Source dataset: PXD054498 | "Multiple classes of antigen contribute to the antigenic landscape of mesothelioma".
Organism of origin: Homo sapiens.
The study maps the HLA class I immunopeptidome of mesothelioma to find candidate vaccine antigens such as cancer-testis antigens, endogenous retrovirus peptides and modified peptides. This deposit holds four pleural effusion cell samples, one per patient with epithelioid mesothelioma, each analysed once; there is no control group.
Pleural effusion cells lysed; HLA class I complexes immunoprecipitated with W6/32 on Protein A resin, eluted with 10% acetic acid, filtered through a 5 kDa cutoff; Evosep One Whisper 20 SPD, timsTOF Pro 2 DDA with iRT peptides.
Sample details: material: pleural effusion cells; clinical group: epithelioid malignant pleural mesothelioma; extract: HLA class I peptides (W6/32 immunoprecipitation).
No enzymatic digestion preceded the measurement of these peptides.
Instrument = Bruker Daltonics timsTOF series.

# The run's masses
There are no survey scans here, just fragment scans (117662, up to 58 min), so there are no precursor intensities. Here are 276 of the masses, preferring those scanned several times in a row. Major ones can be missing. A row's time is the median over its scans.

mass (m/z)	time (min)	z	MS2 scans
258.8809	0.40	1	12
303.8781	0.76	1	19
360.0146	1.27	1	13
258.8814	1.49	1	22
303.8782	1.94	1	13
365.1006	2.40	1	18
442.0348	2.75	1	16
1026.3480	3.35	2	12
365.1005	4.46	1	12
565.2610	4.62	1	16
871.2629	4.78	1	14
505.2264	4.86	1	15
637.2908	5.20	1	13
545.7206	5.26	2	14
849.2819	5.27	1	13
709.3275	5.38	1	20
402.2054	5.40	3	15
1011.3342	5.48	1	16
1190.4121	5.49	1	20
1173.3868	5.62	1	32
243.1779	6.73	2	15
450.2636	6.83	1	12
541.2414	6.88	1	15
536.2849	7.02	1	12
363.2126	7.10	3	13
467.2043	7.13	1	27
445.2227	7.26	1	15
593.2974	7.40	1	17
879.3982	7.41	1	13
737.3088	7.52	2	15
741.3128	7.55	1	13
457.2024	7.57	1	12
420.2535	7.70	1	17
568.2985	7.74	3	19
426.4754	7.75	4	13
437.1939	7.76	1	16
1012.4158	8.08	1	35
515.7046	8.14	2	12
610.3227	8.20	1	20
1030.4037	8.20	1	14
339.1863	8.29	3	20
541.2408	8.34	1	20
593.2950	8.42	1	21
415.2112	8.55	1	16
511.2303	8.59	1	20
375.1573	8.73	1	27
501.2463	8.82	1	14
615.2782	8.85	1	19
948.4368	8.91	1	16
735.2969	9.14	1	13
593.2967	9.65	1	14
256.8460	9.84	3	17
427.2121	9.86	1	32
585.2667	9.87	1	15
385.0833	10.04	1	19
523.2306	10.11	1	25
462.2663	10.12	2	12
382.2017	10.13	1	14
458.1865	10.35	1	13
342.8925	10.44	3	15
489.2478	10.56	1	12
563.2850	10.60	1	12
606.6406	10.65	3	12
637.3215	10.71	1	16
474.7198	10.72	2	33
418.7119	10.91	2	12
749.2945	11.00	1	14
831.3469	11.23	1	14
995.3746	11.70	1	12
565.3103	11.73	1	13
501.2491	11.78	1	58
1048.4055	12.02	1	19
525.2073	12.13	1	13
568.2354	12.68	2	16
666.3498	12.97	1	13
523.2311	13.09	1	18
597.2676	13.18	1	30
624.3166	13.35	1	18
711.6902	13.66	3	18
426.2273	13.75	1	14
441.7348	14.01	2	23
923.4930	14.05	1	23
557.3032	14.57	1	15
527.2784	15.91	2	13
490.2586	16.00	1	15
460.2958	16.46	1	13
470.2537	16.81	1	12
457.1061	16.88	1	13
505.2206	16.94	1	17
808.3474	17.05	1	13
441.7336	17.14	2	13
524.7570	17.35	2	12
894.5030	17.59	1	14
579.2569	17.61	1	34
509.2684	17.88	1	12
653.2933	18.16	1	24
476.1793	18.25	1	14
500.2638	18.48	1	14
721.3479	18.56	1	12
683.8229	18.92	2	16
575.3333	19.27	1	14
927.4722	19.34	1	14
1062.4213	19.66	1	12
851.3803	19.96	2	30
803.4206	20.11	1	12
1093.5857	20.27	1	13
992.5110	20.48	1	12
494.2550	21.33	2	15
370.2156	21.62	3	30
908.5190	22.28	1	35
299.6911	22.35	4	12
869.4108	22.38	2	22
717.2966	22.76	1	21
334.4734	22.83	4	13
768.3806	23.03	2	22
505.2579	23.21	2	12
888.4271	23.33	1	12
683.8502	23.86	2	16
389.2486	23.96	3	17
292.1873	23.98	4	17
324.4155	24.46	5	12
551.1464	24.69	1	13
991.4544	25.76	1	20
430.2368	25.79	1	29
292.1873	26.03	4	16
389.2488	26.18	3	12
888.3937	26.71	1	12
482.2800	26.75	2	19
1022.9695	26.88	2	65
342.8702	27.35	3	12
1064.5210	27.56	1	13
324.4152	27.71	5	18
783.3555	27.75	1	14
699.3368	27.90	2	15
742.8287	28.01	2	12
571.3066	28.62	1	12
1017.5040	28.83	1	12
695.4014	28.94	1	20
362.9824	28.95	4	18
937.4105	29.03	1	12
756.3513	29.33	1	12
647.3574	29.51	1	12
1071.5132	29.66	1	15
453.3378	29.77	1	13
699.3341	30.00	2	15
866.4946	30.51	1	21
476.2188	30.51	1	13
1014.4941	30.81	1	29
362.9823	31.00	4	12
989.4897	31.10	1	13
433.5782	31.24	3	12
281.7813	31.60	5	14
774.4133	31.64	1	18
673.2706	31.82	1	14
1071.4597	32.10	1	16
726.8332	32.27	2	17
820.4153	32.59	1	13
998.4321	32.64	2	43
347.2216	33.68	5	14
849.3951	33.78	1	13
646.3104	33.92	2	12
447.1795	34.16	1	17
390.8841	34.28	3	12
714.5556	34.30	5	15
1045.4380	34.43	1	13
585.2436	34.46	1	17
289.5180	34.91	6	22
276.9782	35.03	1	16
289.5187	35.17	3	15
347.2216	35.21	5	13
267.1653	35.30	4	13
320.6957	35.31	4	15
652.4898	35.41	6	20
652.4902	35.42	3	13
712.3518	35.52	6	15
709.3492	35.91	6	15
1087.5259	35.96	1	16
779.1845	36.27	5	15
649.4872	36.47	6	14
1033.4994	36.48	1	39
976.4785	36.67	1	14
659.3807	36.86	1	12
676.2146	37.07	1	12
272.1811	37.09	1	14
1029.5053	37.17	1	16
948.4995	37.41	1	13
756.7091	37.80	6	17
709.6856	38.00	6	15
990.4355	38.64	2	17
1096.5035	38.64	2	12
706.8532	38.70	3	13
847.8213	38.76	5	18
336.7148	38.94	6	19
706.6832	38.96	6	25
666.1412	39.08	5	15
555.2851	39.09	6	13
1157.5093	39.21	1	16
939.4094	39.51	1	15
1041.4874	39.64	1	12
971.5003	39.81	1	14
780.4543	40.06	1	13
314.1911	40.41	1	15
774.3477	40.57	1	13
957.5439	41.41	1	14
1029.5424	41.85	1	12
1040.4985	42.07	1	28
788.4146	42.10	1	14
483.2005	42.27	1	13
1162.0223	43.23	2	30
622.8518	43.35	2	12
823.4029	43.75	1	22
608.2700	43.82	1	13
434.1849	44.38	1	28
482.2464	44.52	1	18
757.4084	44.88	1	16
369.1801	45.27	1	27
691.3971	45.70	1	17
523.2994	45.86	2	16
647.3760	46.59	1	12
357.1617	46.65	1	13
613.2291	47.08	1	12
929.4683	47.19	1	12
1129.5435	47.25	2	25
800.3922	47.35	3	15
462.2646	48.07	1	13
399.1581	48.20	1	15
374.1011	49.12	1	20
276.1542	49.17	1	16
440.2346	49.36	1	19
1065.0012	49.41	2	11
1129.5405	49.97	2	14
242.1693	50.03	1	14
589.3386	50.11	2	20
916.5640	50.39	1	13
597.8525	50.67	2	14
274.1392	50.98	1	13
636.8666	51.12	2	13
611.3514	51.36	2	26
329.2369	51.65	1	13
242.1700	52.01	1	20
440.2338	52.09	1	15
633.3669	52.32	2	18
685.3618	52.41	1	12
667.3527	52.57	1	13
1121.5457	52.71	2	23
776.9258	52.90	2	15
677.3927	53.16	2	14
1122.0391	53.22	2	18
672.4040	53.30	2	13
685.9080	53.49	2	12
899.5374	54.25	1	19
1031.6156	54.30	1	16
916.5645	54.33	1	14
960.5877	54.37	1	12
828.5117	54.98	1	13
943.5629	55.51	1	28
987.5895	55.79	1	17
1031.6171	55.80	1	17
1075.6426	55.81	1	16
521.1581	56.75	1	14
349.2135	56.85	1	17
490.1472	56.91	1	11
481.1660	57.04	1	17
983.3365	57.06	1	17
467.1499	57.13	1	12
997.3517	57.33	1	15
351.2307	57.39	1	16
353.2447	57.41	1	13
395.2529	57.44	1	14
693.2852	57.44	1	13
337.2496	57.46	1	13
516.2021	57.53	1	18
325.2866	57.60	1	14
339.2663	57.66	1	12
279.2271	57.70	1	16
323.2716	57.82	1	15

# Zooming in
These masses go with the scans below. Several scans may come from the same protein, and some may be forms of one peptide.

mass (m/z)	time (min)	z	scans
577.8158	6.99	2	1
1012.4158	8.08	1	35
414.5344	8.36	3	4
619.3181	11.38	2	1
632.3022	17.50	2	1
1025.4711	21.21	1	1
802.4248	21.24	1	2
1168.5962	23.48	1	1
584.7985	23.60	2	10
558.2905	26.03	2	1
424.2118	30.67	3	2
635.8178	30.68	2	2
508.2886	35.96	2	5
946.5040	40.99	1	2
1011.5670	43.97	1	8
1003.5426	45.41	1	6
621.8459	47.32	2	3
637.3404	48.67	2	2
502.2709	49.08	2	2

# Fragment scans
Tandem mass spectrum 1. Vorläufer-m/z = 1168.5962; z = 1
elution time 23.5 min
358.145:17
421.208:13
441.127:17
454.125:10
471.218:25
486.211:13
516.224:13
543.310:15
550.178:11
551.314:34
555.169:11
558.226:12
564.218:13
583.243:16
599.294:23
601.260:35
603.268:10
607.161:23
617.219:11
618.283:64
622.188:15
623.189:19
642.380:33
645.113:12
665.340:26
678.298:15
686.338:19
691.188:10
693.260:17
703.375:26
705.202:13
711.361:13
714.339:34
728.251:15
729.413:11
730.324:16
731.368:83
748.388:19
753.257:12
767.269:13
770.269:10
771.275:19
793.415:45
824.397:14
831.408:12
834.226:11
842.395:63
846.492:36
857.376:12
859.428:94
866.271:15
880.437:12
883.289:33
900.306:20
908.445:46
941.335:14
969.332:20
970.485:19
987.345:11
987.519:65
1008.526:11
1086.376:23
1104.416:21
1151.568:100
Peak assignments: 551.31 (y4) | 793.42 (y6 +QN) | 908.45 (y7 +D) | 618.28 (b5) | 731.37 (b6 +L) | 859.43 (b7 +Q) | 987.52 (b8 +K) | 601.26 (b5-NH3) | 714.34 (b6-NH3) | 842.40 (b7-NH3) | 970.49 (b8-NH3) | 703.38 (a6) | 1151.57 (precursor-NH3) | 471.22 (int. LDQN)
Candidates, best first: {"FLDQNLQKY": "high"}
Source protein: Desmoplakin (DSP, P15924)

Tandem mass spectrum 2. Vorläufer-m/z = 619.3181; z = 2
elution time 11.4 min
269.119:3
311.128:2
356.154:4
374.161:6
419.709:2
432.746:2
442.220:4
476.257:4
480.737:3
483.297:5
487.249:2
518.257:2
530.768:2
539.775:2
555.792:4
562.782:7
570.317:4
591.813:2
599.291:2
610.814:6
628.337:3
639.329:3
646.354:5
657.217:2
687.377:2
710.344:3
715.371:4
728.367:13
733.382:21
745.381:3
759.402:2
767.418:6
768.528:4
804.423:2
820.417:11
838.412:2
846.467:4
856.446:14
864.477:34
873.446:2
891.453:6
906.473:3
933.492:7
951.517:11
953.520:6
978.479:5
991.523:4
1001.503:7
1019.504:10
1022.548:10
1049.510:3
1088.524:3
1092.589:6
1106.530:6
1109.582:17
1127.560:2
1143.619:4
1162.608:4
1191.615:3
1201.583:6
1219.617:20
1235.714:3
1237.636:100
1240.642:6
Peak assignments: 639.33 (y5) | 767.42 (y6 +K) | 864.48 (y7 +P) | 432.75 (y7^2) | 951.52 (y8 +S) | 476.26 (y8^2) | 1022.55 (y9 +A) | 1109.58 (y10 +S) | 374.16 (b5) | 599.29 (b7 +PK) | 728.37 (b8 +E) | 856.45 (b9 +K) | 1019.50 (b10 +Y) | 1106.53 (b11 +S) | 846.47 (y7-H2O) | 933.49 (y8-H2O) | 1092.59 (y10-NH3) | 1162.61 (y11-H2O) | 269.12 (b4-H2O) | 356.15 (b5-H2O) | 710.34 (b8-H2O) | 838.41 (b9-H2O) | 419.71 (b9-H2O^2) | 1001.50 (b10-H2O) | 1088.52 (b11-H2O) | 991.52 (a10) | 610.81 (precursor-NH3^2) | 1237.64 (precursor) | 442.22 (int. SPKE) | 646.35 (int. PKEKY) | 733.38 (int. PKEKYS)
Candidates, best first: {"GASASPKEKYSL": "high"}
Source protein: Desmoplakin (DSP, P15924)

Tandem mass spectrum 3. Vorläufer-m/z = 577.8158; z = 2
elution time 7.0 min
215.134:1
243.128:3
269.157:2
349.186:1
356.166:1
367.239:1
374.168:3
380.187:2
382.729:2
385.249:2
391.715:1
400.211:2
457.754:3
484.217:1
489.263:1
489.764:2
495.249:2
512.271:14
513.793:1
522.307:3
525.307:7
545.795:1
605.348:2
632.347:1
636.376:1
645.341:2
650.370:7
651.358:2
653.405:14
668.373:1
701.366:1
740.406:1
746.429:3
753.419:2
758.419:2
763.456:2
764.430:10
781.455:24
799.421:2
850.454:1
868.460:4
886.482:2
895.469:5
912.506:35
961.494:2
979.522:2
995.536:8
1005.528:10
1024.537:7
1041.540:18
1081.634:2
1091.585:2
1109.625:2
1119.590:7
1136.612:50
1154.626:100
Peak assignments: 269.16 (y2 +HL) | 525.31 (y4 +KQ) | 653.41 (y5 +K) | 781.46 (y6 +Q) | 912.51 (y7 +M) | 243.13 (b2 +EI) | 374.17 (b3 +M) | 758.42 (b6 +QKK) | 886.48 (b7 +Q) | 512.27 (b8^2 +H) | 380.19 (y3-NH3) | 636.38 (y5-NH3) | 764.43 (y6-NH3) | 382.73 (y6-NH3^2) | 895.47 (y7-NH3) | 356.17 (b3-H2O) | 484.22 (b4-H2O) | 740.41 (b6-H2O) | 868.46 (b7-H2O) | 1005.53 (b8-H2O) | 215.13 (a2) | 1154.63 (precursor) | 385.25 (int. QKK) | 522.31 (int. KKQH)
Candidates, best first: {"EIMQKKQHL": "high"}
Source protein: Desmoplakin (DSP, P15924)

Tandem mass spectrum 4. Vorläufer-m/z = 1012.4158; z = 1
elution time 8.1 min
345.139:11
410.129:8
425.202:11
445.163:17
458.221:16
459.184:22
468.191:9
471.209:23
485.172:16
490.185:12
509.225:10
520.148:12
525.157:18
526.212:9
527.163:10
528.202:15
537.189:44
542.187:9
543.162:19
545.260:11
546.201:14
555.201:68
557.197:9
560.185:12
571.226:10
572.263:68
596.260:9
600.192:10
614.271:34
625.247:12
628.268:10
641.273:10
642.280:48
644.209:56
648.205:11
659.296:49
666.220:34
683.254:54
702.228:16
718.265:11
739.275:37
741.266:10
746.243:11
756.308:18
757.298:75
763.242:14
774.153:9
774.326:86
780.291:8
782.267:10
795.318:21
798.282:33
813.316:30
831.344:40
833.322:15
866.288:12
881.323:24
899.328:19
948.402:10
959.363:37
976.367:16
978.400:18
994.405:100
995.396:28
Peak assignments: 555.20 (y5) | 683.25 (y6 +Q) | 798.28 (y7 +D) | 899.33 (y8 +T) | 458.22 (b4) | 572.26 (b5 +N) | 659.30 (b6 +S) | 774.33 (b7 +D) | 831.34 (b8 +G) | 537.19 (y5-H2O) | 881.32 (y8-H2O) | 756.31 (b7-H2O) | 757.30 (b7-NH3) | 994.41 (precursor-H2O) | 995.40 (precursor-NH3) | 345.14 (int. TDQ) | 445.16 (int. DQNS) | 459.18 (int. TDQN)
Candidates, best first: {"ITDQNSDGY": "high"}
Source protein: Desmoplakin (DSP, P15924)

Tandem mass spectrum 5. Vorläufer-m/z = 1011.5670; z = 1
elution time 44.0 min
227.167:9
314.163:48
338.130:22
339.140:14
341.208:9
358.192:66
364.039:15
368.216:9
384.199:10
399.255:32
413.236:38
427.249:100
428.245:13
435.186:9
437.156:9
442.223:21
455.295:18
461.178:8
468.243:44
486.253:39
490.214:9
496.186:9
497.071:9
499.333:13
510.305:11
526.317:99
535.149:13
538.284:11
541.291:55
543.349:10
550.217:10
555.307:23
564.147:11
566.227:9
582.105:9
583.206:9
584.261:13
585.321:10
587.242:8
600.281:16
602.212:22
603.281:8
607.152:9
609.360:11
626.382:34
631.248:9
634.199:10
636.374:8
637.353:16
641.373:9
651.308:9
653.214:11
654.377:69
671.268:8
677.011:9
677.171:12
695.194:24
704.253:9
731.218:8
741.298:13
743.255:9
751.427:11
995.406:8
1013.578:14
Peak assignments: 358.19 (y3 +PEL) | 486.25 (y4 +Q) | 585.32 (y5 +V) | 314.16 (b3 +AEL) | 427.25 (b4 +I) | 526.32 (b5 +V) | 654.38 (b6 +Q) | 751.43 (b7 +P) | 468.24 (y4-H2O) | 636.37 (b6-H2O) | 637.35 (b6-NH3) | 399.26 (a4) | 626.38 (a6) | 428.25 (b4+i)
Candidates, best first: {"AELIVQPEL": "high"}
Source protein: Desmoplakin (DSP, P15924)

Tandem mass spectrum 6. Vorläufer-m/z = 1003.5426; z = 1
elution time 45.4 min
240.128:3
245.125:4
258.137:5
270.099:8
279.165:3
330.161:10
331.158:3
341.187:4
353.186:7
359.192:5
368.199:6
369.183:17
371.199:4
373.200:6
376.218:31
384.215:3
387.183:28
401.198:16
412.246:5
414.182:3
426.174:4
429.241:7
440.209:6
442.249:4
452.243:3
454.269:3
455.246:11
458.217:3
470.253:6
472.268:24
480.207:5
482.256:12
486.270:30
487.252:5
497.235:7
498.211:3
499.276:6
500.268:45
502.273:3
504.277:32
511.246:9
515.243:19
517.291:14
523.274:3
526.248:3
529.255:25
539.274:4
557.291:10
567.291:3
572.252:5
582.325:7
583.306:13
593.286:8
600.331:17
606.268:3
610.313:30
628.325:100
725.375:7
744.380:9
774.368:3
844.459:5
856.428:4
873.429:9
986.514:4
Peak assignments: 279.17 (y2 +FL) | 376.22 (y3 +P) | 504.28 (y4 +Q) | 258.14 (b3 +VAS) | 387.18 (b4 +E) | 500.27 (b5 +I) | 628.33 (b6 +Q) | 725.38 (b7 +P) | 486.27 (y4-H2O) | 487.25 (y4-NH3) | 600.33 (y5-NH3) | 482.26 (b5-H2O) | 610.31 (b6-H2O) | 359.19 (a4) | 472.27 (a5) | 986.51 (precursor-NH3) | 245.13 (int. PF) | 330.16 (int. SEI) | 401.20 (int. ASEI) | 458.22 (int. SEIQ)
Candidates, best first: {"VASEIQPFL": "high"}
Source protein: Desmoplakin (DSP, P15924)

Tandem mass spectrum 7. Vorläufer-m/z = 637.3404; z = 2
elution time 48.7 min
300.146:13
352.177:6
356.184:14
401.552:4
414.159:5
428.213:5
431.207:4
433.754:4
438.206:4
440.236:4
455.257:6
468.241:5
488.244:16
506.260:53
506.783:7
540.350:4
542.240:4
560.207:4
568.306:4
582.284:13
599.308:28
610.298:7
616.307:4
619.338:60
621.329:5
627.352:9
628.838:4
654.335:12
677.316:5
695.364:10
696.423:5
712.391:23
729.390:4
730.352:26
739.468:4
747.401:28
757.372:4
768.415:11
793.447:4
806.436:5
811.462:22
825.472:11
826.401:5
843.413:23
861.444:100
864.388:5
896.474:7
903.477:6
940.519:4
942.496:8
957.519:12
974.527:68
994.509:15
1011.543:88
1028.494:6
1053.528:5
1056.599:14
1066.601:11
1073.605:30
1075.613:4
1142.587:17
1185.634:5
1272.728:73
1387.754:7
Peak assignments: 506.26 (y4) | 619.34 (y5 +L) | 747.40 (y6 +Q) | 861.44 (y7 +N) | 974.53 (y8 +L) | 1073.61 (y9 +V) | 300.15 (b3 +AEV) | 768.42 (b7) | 1011.54 (b9 +KD) | 1142.59 (b10 +M) | 488.24 (y4-H2O) | 729.39 (y6-H2O) | 843.41 (y7-H2O) | 957.52 (y8-NH3) | 1185.63 (y10-NH3) | 440.24 (b8-NH3^2) | 994.51 (b9-NH3) | 628.84 (precursor-NH3^2) | 356.18 (int. LNQ) | 455.26 (int. VLNQ)
Candidates, best first: {"AEVLNQLKDML": "high"}
Source protein: Desmoplakin (DSP, P15924)

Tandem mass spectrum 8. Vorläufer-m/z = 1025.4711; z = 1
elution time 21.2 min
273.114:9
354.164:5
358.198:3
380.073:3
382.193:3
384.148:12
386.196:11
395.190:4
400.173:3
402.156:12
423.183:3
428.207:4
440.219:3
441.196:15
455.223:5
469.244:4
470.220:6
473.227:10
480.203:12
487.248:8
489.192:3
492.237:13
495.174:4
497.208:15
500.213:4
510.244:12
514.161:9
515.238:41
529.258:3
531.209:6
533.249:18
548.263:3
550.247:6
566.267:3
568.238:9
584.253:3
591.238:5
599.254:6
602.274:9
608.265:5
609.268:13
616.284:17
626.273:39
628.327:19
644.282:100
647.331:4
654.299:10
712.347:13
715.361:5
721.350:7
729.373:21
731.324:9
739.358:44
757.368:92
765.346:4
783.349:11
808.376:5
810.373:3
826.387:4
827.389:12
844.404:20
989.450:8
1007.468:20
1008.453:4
Peak assignments: 382.19 (y3 +ISY) | 510.24 (y4 +Q) | 654.30 (y6 +SG) | 783.35 (y7 +E) | 644.28 (b6) | 757.37 (b7 +I) | 844.40 (b8 +S) | 492.24 (y4-H2O) | 550.25 (y5-NH3) | 765.35 (y7-H2O) | 441.20 (b4-H2O) | 626.27 (b6-H2O) | 739.36 (b7-H2O) | 826.39 (b8-H2O) | 827.39 (b8-NH3) | 616.28 (a6) | 729.37 (a7) | 1007.47 (precursor-H2O) | 1008.45 (precursor-NH3) | 273.11 (int. SGQ) | 386.20 (int. SGQI) | 402.16 (int. ESGQ)
Candidates, best first: {"ELESGQISY": "high"}
Source protein: Desmoplakin (DSP, P15924)

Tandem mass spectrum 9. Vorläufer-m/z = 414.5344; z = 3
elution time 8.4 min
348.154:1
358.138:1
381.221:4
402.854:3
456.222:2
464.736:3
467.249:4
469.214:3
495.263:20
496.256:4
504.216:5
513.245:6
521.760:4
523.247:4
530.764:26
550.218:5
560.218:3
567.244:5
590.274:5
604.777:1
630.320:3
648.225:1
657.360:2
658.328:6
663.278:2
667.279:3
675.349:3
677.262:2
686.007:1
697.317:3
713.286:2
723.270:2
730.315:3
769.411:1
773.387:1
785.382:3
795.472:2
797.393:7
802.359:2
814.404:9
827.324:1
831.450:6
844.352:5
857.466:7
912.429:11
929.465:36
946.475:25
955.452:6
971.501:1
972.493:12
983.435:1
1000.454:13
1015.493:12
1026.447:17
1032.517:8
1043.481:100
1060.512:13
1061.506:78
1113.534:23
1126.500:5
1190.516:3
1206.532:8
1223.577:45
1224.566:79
Peak assignments: 567.24 (y4) | 730.32 (y5 +Y) | 844.35 (y6 +N) | 1000.45 (y7 +R) | 1113.53 (y8 +L) | 675.35 (b5) | 831.45 (b6 +R) | 946.48 (b7 +D) | 1060.51 (b8 +N) | 530.76 (b8^2) | 550.22 (y4-NH3) | 713.29 (y5-NH3) | 827.32 (y6-NH3) | 983.44 (y7-NH3) | 381.22 (b3-NH3) | 495.26 (b4-NH3) | 658.33 (b5-NH3) | 929.47 (b7-NH3) | 464.74 (b7-H2O^2) | 1043.48 (b8-NH3) | 521.76 (b8-H2O^2) | 1032.52 (a8)
Candidates, best first: {"QLRNYRDNY": "high"}
Source protein: Desmoplakin (DSP, P15924)

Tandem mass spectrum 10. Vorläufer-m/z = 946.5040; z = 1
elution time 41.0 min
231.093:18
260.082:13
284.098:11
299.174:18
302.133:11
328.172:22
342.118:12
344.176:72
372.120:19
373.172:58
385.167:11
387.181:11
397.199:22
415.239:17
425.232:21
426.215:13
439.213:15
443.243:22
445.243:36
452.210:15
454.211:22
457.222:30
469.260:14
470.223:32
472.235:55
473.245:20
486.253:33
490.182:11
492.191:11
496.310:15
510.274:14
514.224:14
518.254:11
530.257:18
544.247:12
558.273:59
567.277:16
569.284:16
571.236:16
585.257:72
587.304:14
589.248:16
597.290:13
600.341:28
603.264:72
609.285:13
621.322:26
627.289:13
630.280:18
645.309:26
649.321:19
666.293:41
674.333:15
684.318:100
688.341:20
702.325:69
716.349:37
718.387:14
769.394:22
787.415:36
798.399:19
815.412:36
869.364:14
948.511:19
Peak assignments: 231.09 (b2 +TE) | 344.18 (b3 +L) | 443.24 (b4 +V) | 558.27 (b5 +D) | 645.31 (b6 +S) | 702.33 (b7 +G) | 815.41 (b8 +I) | 486.25 (y5-H2O) | 425.23 (b4-H2O) | 627.29 (b6-H2O) | 684.32 (b7-H2O) | 674.33 (a7) | 787.42 (a8) | 260.08 (int. DSG) | 302.13 (int. VDS) | 373.17 (int. DSGI) | 457.22 (int. ELVD)
Candidates, best first: {"TELVDSGIL": "high"}
Source protein: Desmoplakin (DSP, P15924)

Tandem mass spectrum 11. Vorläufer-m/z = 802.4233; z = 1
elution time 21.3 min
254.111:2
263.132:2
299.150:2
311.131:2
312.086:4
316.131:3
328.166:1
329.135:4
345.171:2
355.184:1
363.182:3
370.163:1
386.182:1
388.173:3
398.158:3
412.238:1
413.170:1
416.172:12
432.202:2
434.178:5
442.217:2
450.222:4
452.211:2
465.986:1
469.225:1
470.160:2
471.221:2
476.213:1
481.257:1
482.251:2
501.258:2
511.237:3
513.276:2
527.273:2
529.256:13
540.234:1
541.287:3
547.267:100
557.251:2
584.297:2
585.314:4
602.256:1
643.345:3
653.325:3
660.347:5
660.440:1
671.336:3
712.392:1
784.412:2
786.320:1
Peak assignments: 363.18 (y4) | 450.22 (y5 +S) | 547.27 (y6 +P) | 660.35 (y7 +I) | 527.27 (b6) | 584.30 (b7 +G) | 671.34 (b8 +S) | 345.17 (y4-H2O) | 432.20 (y5-H2O) | 529.26 (y6-H2O) | 653.33 (b8-H2O) | 784.41 (precursor-H2O) | 416.17 (int. PSSGS)
Candidates, best first: {"AAIPSSGSL": "high"}
Source protein: Pancreatic progenitor cell differentiation and proliferation factor (PPDPF, Q9H3Y8)

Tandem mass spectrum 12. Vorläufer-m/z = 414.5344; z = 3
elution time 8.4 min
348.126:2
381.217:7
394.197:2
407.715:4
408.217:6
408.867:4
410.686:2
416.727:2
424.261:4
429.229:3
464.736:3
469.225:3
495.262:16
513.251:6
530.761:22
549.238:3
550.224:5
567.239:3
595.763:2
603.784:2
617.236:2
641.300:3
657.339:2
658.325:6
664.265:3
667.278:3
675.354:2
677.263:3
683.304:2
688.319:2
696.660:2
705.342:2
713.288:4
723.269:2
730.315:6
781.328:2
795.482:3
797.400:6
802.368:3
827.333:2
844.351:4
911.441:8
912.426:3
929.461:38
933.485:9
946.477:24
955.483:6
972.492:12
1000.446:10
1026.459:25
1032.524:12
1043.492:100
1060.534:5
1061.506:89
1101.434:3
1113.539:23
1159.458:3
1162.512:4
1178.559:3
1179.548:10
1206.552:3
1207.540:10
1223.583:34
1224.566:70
Same precursor as scan 9 and at about the same time. Recurring here: scan 9's b7, b8, b8^2, y4, y5, y6, y7 and y8.
Peak assignments: 567.24 (y4) | 730.32 (y5 +Y) | 844.35 (y6 +N) | 1000.45 (y7 +R) | 1113.54 (y8 +L) | 675.35 (b5) | 946.48 (b7 +RD) | 1060.53 (b8 +N) | 530.76 (b8^2) | 549.24 (y4-H2O) | 550.22 (y4-NH3) | 713.29 (y5-NH3) | 827.33 (y6-NH3) | 381.22 (b3-NH3) | 495.26 (b4-NH3) | 657.34 (b5-H2O) | 658.33 (b5-NH3) | 407.72 (b6-NH3^2) | 929.46 (b7-NH3) | 464.74 (b7-H2O^2) | 1043.49 (b8-NH3) | 1032.52 (a8) | 408.87 (precursor-NH3^3)
Candidates, best first: {"QLRNYRDNY": "high"}
Source protein: Desmoplakin (DSP, P15924)

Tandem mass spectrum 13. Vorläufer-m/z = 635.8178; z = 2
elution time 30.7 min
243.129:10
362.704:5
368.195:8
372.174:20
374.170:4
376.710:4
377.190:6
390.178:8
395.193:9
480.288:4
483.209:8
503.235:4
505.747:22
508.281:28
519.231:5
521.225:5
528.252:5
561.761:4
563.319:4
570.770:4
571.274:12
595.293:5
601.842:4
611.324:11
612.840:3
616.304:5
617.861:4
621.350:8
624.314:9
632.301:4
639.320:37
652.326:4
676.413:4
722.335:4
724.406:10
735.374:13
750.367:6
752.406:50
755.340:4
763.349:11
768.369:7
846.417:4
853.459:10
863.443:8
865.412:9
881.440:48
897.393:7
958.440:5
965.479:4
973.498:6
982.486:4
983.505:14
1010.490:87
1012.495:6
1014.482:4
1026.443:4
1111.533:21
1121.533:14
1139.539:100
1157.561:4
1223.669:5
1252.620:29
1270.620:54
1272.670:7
Peak assignments: 390.18 (y3 +EEL) | 519.23 (y4 +E) | 632.30 (y5 +L) | 763.35 (y6 +M) | 395.19 (b3 +KEH) | 508.28 (b4 +L) | 639.32 (b5 +M) | 752.41 (b6 +L) | 376.71 (b6^2) | 881.44 (b7 +E) | 1010.49 (b8 +E) | 505.75 (b8^2) | 1139.54 (b9 +E) | 243.13 (y2-H2O) | 372.17 (y3-H2O) | 377.19 (b3-H2O) | 735.37 (b6-NH3) | 368.20 (b6-NH3^2) | 863.44 (b7-H2O) | 1121.53 (b9-H2O) | 561.76 (b9-NH3^2) | 480.29 (a4) | 611.32 (a5) | 724.41 (a6) | 853.46 (a7) | 982.49 (a8) | 1111.53 (a9) | 1270.62 (precursor) | 374.17 (int. MLE)
Candidates, best first: {"KEHLMLEEEL": "high"}
Source protein: Desmoplakin (DSP, P15924)

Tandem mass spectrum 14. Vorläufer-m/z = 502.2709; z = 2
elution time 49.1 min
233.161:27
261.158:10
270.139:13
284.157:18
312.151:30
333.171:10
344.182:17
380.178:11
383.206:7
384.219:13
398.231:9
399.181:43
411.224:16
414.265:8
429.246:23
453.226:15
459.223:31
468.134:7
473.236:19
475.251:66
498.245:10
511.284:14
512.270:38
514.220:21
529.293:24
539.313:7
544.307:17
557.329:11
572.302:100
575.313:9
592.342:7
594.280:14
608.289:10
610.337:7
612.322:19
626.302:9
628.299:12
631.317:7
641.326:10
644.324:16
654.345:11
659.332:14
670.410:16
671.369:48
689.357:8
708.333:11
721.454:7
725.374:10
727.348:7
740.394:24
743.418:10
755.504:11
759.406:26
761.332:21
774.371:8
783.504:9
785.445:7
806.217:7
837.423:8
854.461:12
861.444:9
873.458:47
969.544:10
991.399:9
Peak assignments: 333.17 (y3 +SNL) | 529.29 (y5 +PV) | 644.32 (y6 +D) | 261.16 (b2 +FI) | 475.25 (b4 +VD) | 572.30 (b5 +P) | 671.37 (b6 +V) | 511.28 (y5-H2O) | 512.27 (y5-NH3) | 626.30 (y6-H2O) | 725.37 (y7-H2O) | 740.39 (b7-H2O) | 233.16 (a2) | 544.31 (a5) | 284.16 (int. PVS) | 312.15 (int. VDP) | 399.18 (int. DPVS) | 411.22 (int. VDPV)
Candidates, best first: {"FIVDPVSNL": "high"}
Source protein: Desmoplakin (DSP, P15924)

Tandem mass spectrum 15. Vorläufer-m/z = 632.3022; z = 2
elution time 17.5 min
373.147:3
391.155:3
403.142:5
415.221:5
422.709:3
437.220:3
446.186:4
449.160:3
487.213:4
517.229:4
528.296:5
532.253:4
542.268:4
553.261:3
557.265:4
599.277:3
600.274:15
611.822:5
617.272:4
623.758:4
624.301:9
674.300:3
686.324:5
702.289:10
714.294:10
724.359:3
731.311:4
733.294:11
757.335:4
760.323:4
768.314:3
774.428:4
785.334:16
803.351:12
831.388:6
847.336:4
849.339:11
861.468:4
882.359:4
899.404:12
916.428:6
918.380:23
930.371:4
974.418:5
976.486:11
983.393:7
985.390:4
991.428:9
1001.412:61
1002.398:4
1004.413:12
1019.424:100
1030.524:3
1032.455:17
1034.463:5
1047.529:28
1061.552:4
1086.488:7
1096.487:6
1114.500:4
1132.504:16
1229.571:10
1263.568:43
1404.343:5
Peak assignments: 774.43 (y7) | 861.47 (y8 +S) | 976.49 (y9 +D) | 1047.53 (y10 +A) | 403.14 (b4) | 733.29 (b7 +SDK) | 847.34 (b8 +N) | 918.38 (b9 +A) | 1019.42 (b10 +T) | 1132.50 (b11 +I) | 1001.41 (b10-H2O) | 1002.40 (b10-NH3) | 1114.50 (b11-H2O) | 991.43 (a10) | 415.22 (int. KNAT) | 446.19 (int. DSDK)
Candidates, best first: {"SEADSDKNATIL": "high"}
Source protein: Desmoplakin (DSP, P15924)

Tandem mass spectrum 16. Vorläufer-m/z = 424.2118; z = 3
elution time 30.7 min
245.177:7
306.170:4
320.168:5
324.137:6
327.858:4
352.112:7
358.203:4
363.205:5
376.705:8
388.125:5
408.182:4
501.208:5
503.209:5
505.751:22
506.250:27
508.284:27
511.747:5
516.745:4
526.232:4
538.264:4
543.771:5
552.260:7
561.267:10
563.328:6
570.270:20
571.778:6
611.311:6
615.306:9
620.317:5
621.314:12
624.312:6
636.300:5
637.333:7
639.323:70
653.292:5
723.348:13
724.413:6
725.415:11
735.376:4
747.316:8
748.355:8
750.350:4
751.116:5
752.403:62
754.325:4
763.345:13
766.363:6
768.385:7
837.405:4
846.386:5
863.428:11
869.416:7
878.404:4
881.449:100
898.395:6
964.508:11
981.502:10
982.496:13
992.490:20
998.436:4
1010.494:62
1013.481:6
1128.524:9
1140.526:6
Same neutral mass as scan 13, at another charge and at about the same time. Recurring here: that scan's b4, b5, b6, b6^2, b7, b8, b8^2 and y6.
Peak assignments: 763.35 (y6) | 1013.48 (y8 +HL) | 571.78 (y9^2 +E) | 508.28 (b4) | 639.32 (b5 +M) | 320.17 (b5^2) | 752.40 (b6 +L) | 376.71 (b6^2) | 881.45 (b7 +E) | 1010.49 (b8 +E) | 505.75 (b8^2) | 570.27 (b9^2 +E) | 501.21 (y4-H2O) | 621.31 (b5-H2O) | 735.38 (b6-NH3) | 863.43 (b7-H2O) | 992.49 (b8-H2O) | 561.27 (b9-H2O^2) | 724.41 (a6) | 982.50 (a8) | 503.21 (int. MLEE) | 506.25 (b8^2+i)
Candidates, best first: {"KEHLMLEEEL": "high"}
Source protein: Desmoplakin (DSP, P15924)

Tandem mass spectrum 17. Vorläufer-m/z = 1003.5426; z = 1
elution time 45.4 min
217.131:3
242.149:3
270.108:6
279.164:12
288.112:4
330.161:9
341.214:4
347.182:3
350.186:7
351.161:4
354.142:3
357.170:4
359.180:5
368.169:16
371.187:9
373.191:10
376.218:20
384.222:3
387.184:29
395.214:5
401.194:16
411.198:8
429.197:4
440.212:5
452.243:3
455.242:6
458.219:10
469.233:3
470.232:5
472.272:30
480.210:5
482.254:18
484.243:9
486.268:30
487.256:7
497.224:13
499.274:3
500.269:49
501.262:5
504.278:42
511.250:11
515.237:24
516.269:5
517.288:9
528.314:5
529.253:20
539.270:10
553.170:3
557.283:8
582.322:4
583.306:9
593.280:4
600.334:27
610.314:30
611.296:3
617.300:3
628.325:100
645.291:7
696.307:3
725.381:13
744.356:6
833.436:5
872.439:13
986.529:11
Same precursor as scan 6 and at about the same time. Shared peaks include that scan's b4, b5, b6, b7, y2, y3 and y4.
Peak assignments: 279.16 (y2 +FL) | 376.22 (y3 +P) | 504.28 (y4 +Q) | 833.44 (y7 +SEI) | 387.18 (b4) | 500.27 (b5 +I) | 628.33 (b6 +Q) | 725.38 (b7 +P) | 872.44 (b8 +F) | 486.27 (y4-H2O) | 487.26 (y4-NH3) | 600.33 (y5-NH3) | 482.25 (b5-H2O) | 610.31 (b6-H2O) | 611.30 (b6-NH3) | 472.27 (a5) | 986.53 (precursor-NH3) | 242.15 (int. IQ) | 270.11 (int. ASE-H2O) | 288.11 (int. ASE) | 330.16 (int. SEI) | 371.19 (int. EIQ) | 401.19 (int. ASEI) | 458.22 (int. SEIQ)
Candidates, best first: {"VASEIQPFL": "high"}
Source protein: Desmoplakin (DSP, P15924)

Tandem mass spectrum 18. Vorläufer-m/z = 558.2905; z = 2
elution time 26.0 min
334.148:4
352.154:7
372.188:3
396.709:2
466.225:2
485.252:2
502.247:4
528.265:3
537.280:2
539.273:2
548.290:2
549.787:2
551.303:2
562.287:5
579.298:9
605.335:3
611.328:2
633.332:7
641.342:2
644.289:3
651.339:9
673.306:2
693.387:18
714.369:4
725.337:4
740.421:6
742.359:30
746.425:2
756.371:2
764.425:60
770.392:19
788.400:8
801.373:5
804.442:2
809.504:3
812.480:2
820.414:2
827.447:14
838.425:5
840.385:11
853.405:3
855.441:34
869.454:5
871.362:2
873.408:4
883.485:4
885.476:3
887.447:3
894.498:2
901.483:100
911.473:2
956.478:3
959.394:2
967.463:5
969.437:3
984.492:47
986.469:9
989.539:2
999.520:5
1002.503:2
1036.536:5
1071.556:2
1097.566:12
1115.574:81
Peak assignments: 693.39 (y5) | 764.43 (y6 +A) | 901.48 (y7 +H) | 352.15 (b3 +DVH) | 579.30 (b5 +AR) | 742.36 (b6 +Y) | 855.44 (b7 +I) | 984.49 (b8 +E) | 334.15 (b3-H2O) | 725.34 (b6-NH3) | 838.43 (b7-NH3) | 967.46 (b8-NH3) | 551.30 (a5) | 714.37 (a6) | 827.45 (a7) | 956.48 (a8) | 1115.57 (precursor) | 528.27 (int. HARY) | 562.29 (int. RYIE)
Candidates, best first: {"DVHARYIEL": "high"}
Source protein: Desmoplakin (DSP, P15924)

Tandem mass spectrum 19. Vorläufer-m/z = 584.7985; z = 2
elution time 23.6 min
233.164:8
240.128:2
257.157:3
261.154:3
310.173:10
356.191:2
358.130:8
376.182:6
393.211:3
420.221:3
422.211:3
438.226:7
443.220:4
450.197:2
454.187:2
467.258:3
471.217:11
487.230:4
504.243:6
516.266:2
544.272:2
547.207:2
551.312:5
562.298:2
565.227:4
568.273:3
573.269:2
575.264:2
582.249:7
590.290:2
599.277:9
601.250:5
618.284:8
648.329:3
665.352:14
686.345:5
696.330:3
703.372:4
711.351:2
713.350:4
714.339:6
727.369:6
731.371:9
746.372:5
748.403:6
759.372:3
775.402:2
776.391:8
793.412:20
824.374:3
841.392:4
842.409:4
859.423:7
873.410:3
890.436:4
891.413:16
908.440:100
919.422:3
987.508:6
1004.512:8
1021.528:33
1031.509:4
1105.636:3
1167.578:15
Same neutral mass as scan 1, at another charge and at about the same time. The peaks in common include scan 1's b5, b6, b7, b8, y4, y6 and y7.
Peak assignments: 310.17 (y2 +KY) | 438.23 (y3 +Q) | 551.31 (y4 +L) | 665.35 (y5 +N) | 793.41 (y6 +Q) | 908.44 (y7 +D) | 1021.53 (y8 +L) | 261.15 (b2 +FL) | 376.18 (b3 +D) | 504.24 (b4 +Q) | 618.28 (b5 +N) | 731.37 (b6 +L) | 859.42 (b7 +Q) | 987.51 (b8 +K) | 420.22 (y3-H2O) | 648.33 (y5-NH3) | 776.39 (y6-NH3) | 890.44 (y7-H2O) | 891.41 (y7-NH3) | 1004.51 (y8-NH3) | 601.25 (b5-NH3) | 713.35 (b6-H2O) | 714.34 (b6-NH3) | 841.39 (b7-H2O) | 842.41 (b7-NH3) | 233.16 (a2) | 590.29 (a5) | 703.37 (a6) | 257.16 (int. QK) | 356.19 (int. QNL) | 358.13 (int. DQN) | 471.22 (int. LDQN)
Candidates, best first: {"FLDQNLQKY": "high"}
Source protein: Desmoplakin (DSP, P15924)

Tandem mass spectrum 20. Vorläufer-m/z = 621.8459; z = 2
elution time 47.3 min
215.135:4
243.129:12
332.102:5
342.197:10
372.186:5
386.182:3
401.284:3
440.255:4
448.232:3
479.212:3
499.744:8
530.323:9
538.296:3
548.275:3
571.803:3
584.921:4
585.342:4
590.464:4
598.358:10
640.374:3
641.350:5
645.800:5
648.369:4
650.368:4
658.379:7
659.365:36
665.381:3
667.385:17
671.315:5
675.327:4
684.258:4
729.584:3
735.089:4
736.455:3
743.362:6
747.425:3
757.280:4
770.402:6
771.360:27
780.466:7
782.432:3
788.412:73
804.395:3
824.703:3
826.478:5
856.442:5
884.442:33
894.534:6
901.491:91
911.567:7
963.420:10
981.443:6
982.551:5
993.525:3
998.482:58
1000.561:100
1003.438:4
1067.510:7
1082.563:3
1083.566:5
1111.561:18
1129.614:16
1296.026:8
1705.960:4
Peak assignments: 401.28 (y3 +LRL) | 530.32 (y4 +E) | 659.37 (y5 +E) | 788.41 (y6 +E) | 901.49 (y7 +L) | 1000.56 (y8 +V) | 1129.61 (y9 +E) | 243.13 (b2 +IE) | 342.20 (b3 +V) | 1111.56 (b9) | 641.35 (y5-H2O) | 770.40 (y6-H2O) | 771.36 (y6-NH3) | 386.18 (y6-NH3^2) | 884.44 (y7-NH3) | 982.55 (y8-H2O) | 215.14 (a2)
Candidates, best first: {"IEVLEEELRL": "high"}
Source protein: Desmoplakin (DSP, P15924)

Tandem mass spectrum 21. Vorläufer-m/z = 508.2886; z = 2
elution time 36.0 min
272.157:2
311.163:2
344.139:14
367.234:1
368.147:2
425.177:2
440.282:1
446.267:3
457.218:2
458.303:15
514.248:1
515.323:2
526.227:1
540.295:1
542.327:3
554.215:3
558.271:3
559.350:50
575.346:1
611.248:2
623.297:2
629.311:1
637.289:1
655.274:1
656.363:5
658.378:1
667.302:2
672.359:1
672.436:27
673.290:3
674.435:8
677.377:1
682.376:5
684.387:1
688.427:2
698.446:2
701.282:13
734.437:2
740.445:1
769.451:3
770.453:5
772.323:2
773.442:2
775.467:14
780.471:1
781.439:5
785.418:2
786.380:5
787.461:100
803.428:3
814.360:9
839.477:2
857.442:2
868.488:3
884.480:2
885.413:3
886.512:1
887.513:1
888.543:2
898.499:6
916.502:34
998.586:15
Peak assignments: 458.30 (y4) | 559.35 (y5 +T) | 672.44 (y6 +I) | 787.46 (y7 +D) | 916.50 (y8 +E) | 344.14 (b3 +VED) | 457.22 (b4 +I) | 558.27 (b5 +T) | 884.48 (b8 +GLR) | 542.33 (y5-NH3) | 769.45 (y7-H2O) | 898.50 (y8-H2O) | 272.16 (int. ITG)
Candidates, best first: {"VEDITGLRL": "high"}
Source protein: Desmoplakin (DSP, P15924)
Further peaks fit a co-eluting peptide: QLSLRTVSL, 2+, precursor 508.80. Ions: 575.35 (y5) | 688.43 (y6) | 775.47 (y7) | 888.54 (y8)

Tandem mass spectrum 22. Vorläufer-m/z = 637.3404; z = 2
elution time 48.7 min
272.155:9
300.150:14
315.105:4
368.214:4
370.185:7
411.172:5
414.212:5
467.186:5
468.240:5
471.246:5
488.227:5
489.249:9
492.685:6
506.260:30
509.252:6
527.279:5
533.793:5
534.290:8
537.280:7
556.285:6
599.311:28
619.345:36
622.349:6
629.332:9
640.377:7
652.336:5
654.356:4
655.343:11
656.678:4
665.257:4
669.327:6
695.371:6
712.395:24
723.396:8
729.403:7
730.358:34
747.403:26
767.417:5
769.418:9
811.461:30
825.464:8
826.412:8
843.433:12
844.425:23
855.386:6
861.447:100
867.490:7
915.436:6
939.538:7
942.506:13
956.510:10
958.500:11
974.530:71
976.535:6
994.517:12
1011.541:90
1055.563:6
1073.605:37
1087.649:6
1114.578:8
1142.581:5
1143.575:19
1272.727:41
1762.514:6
Same precursor as scan 7 and at about the same time. Shared peaks include scan 7's b9, b10, y4, y5, y6, y7, y8 and y9.
Peak assignments: 506.26 (y4) | 619.35 (y5 +L) | 747.40 (y6 +Q) | 861.45 (y7 +N) | 974.53 (y8 +L) | 1073.61 (y9 +V) | 300.15 (b3 +AEV) | 527.28 (b5 +LN) | 655.34 (b6 +Q) | 1011.54 (b9 +LKD) | 1142.58 (b10 +M) | 843.43 (y7-H2O) | 844.43 (y7-NH3) | 956.51 (y8-H2O) | 994.52 (b9-NH3) | 1114.58 (a10)
Candidates, best first: {"AEVLNQLKDML": "high"}
Source protein: Desmoplakin (DSP, P15924)

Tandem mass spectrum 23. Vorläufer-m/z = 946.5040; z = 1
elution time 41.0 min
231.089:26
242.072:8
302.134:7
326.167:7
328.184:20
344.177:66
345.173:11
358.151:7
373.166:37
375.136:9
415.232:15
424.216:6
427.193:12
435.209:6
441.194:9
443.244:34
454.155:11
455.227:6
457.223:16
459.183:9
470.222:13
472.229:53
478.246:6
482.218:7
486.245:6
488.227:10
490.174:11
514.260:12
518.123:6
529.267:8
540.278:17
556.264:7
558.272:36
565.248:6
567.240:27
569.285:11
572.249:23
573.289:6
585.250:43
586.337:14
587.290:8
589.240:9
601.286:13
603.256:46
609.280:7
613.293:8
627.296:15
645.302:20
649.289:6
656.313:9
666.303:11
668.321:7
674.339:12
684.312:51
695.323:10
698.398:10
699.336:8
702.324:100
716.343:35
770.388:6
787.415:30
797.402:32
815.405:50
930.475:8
Same precursor as scan 10 and at about the same time. Shared peaks include scan 10's b3, b4, b5, b6, b7 and b8.
Peak assignments: 344.18 (b3 +TEL) | 443.24 (b4 +V) | 558.27 (b5 +D) | 645.30 (b6 +S) | 702.32 (b7 +G) | 815.41 (b8 +I) | 486.25 (y5-H2O) | 698.40 (y7-H2O) | 627.30 (b6-H2O) | 684.31 (b7-H2O) | 797.40 (b8-H2O) | 787.42 (a8) | 302.13 (int. VDS) | 328.18 (int. LVD) | 373.17 (int. DSGI) | 457.22 (int. ELVD)
Candidates, best first: {"TELVDSGIL": "high"}
Source protein: Desmoplakin (DSP, P15924)

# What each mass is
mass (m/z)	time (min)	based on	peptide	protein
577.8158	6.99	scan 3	EIMQKKQHL	DSP
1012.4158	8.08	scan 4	ITDQNSDGY	DSP
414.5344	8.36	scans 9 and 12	QLRNYRDNY	DSP
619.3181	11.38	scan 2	GASASPKEKYSL	DSP
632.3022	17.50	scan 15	SEADSDKNATIL	DSP
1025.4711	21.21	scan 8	ELESGQISY	DSP
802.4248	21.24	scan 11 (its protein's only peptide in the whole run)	AAIPSSGSL	PPDPF (rests on one peptide)
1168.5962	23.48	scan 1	FLDQNLQKY	DSP
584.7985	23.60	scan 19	FLDQNLQKY	DSP
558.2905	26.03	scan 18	DVHARYIEL	DSP
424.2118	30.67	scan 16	KEHLMLEEEL	DSP
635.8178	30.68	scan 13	KEHLMLEEEL	DSP
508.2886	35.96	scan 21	VEDITGLRL	DSP
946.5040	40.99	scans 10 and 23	TELVDSGIL	DSP
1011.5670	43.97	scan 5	AELIVQPEL	DSP
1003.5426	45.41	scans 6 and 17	VASEIQPFL	DSP
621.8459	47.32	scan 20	IEVLEEELRL	DSP
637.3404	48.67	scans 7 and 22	AEVLNQLKDML	DSP
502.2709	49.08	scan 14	FIVDPVSNL	DSP

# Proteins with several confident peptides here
- Scans 1, 2, 3, 4, 5, 6, 7, 8, 9, 10, 12, 13, 14, 15, 16, 17, 18, 19, 20, 21, 22 and 23: 16 peptides of Desmoplakin (DSP, P15924). These scans cover residues 48-56, 85-93, 720-730, 887-895, 998-1006, 1034-1043, 1057-1065, 1283-1291, 1715-1724, 1739-1750, 2004-2012, 2020-2031, 2220-2228, 2235-2243, 2300-2308 and 2794-2802 of its 2871 residues.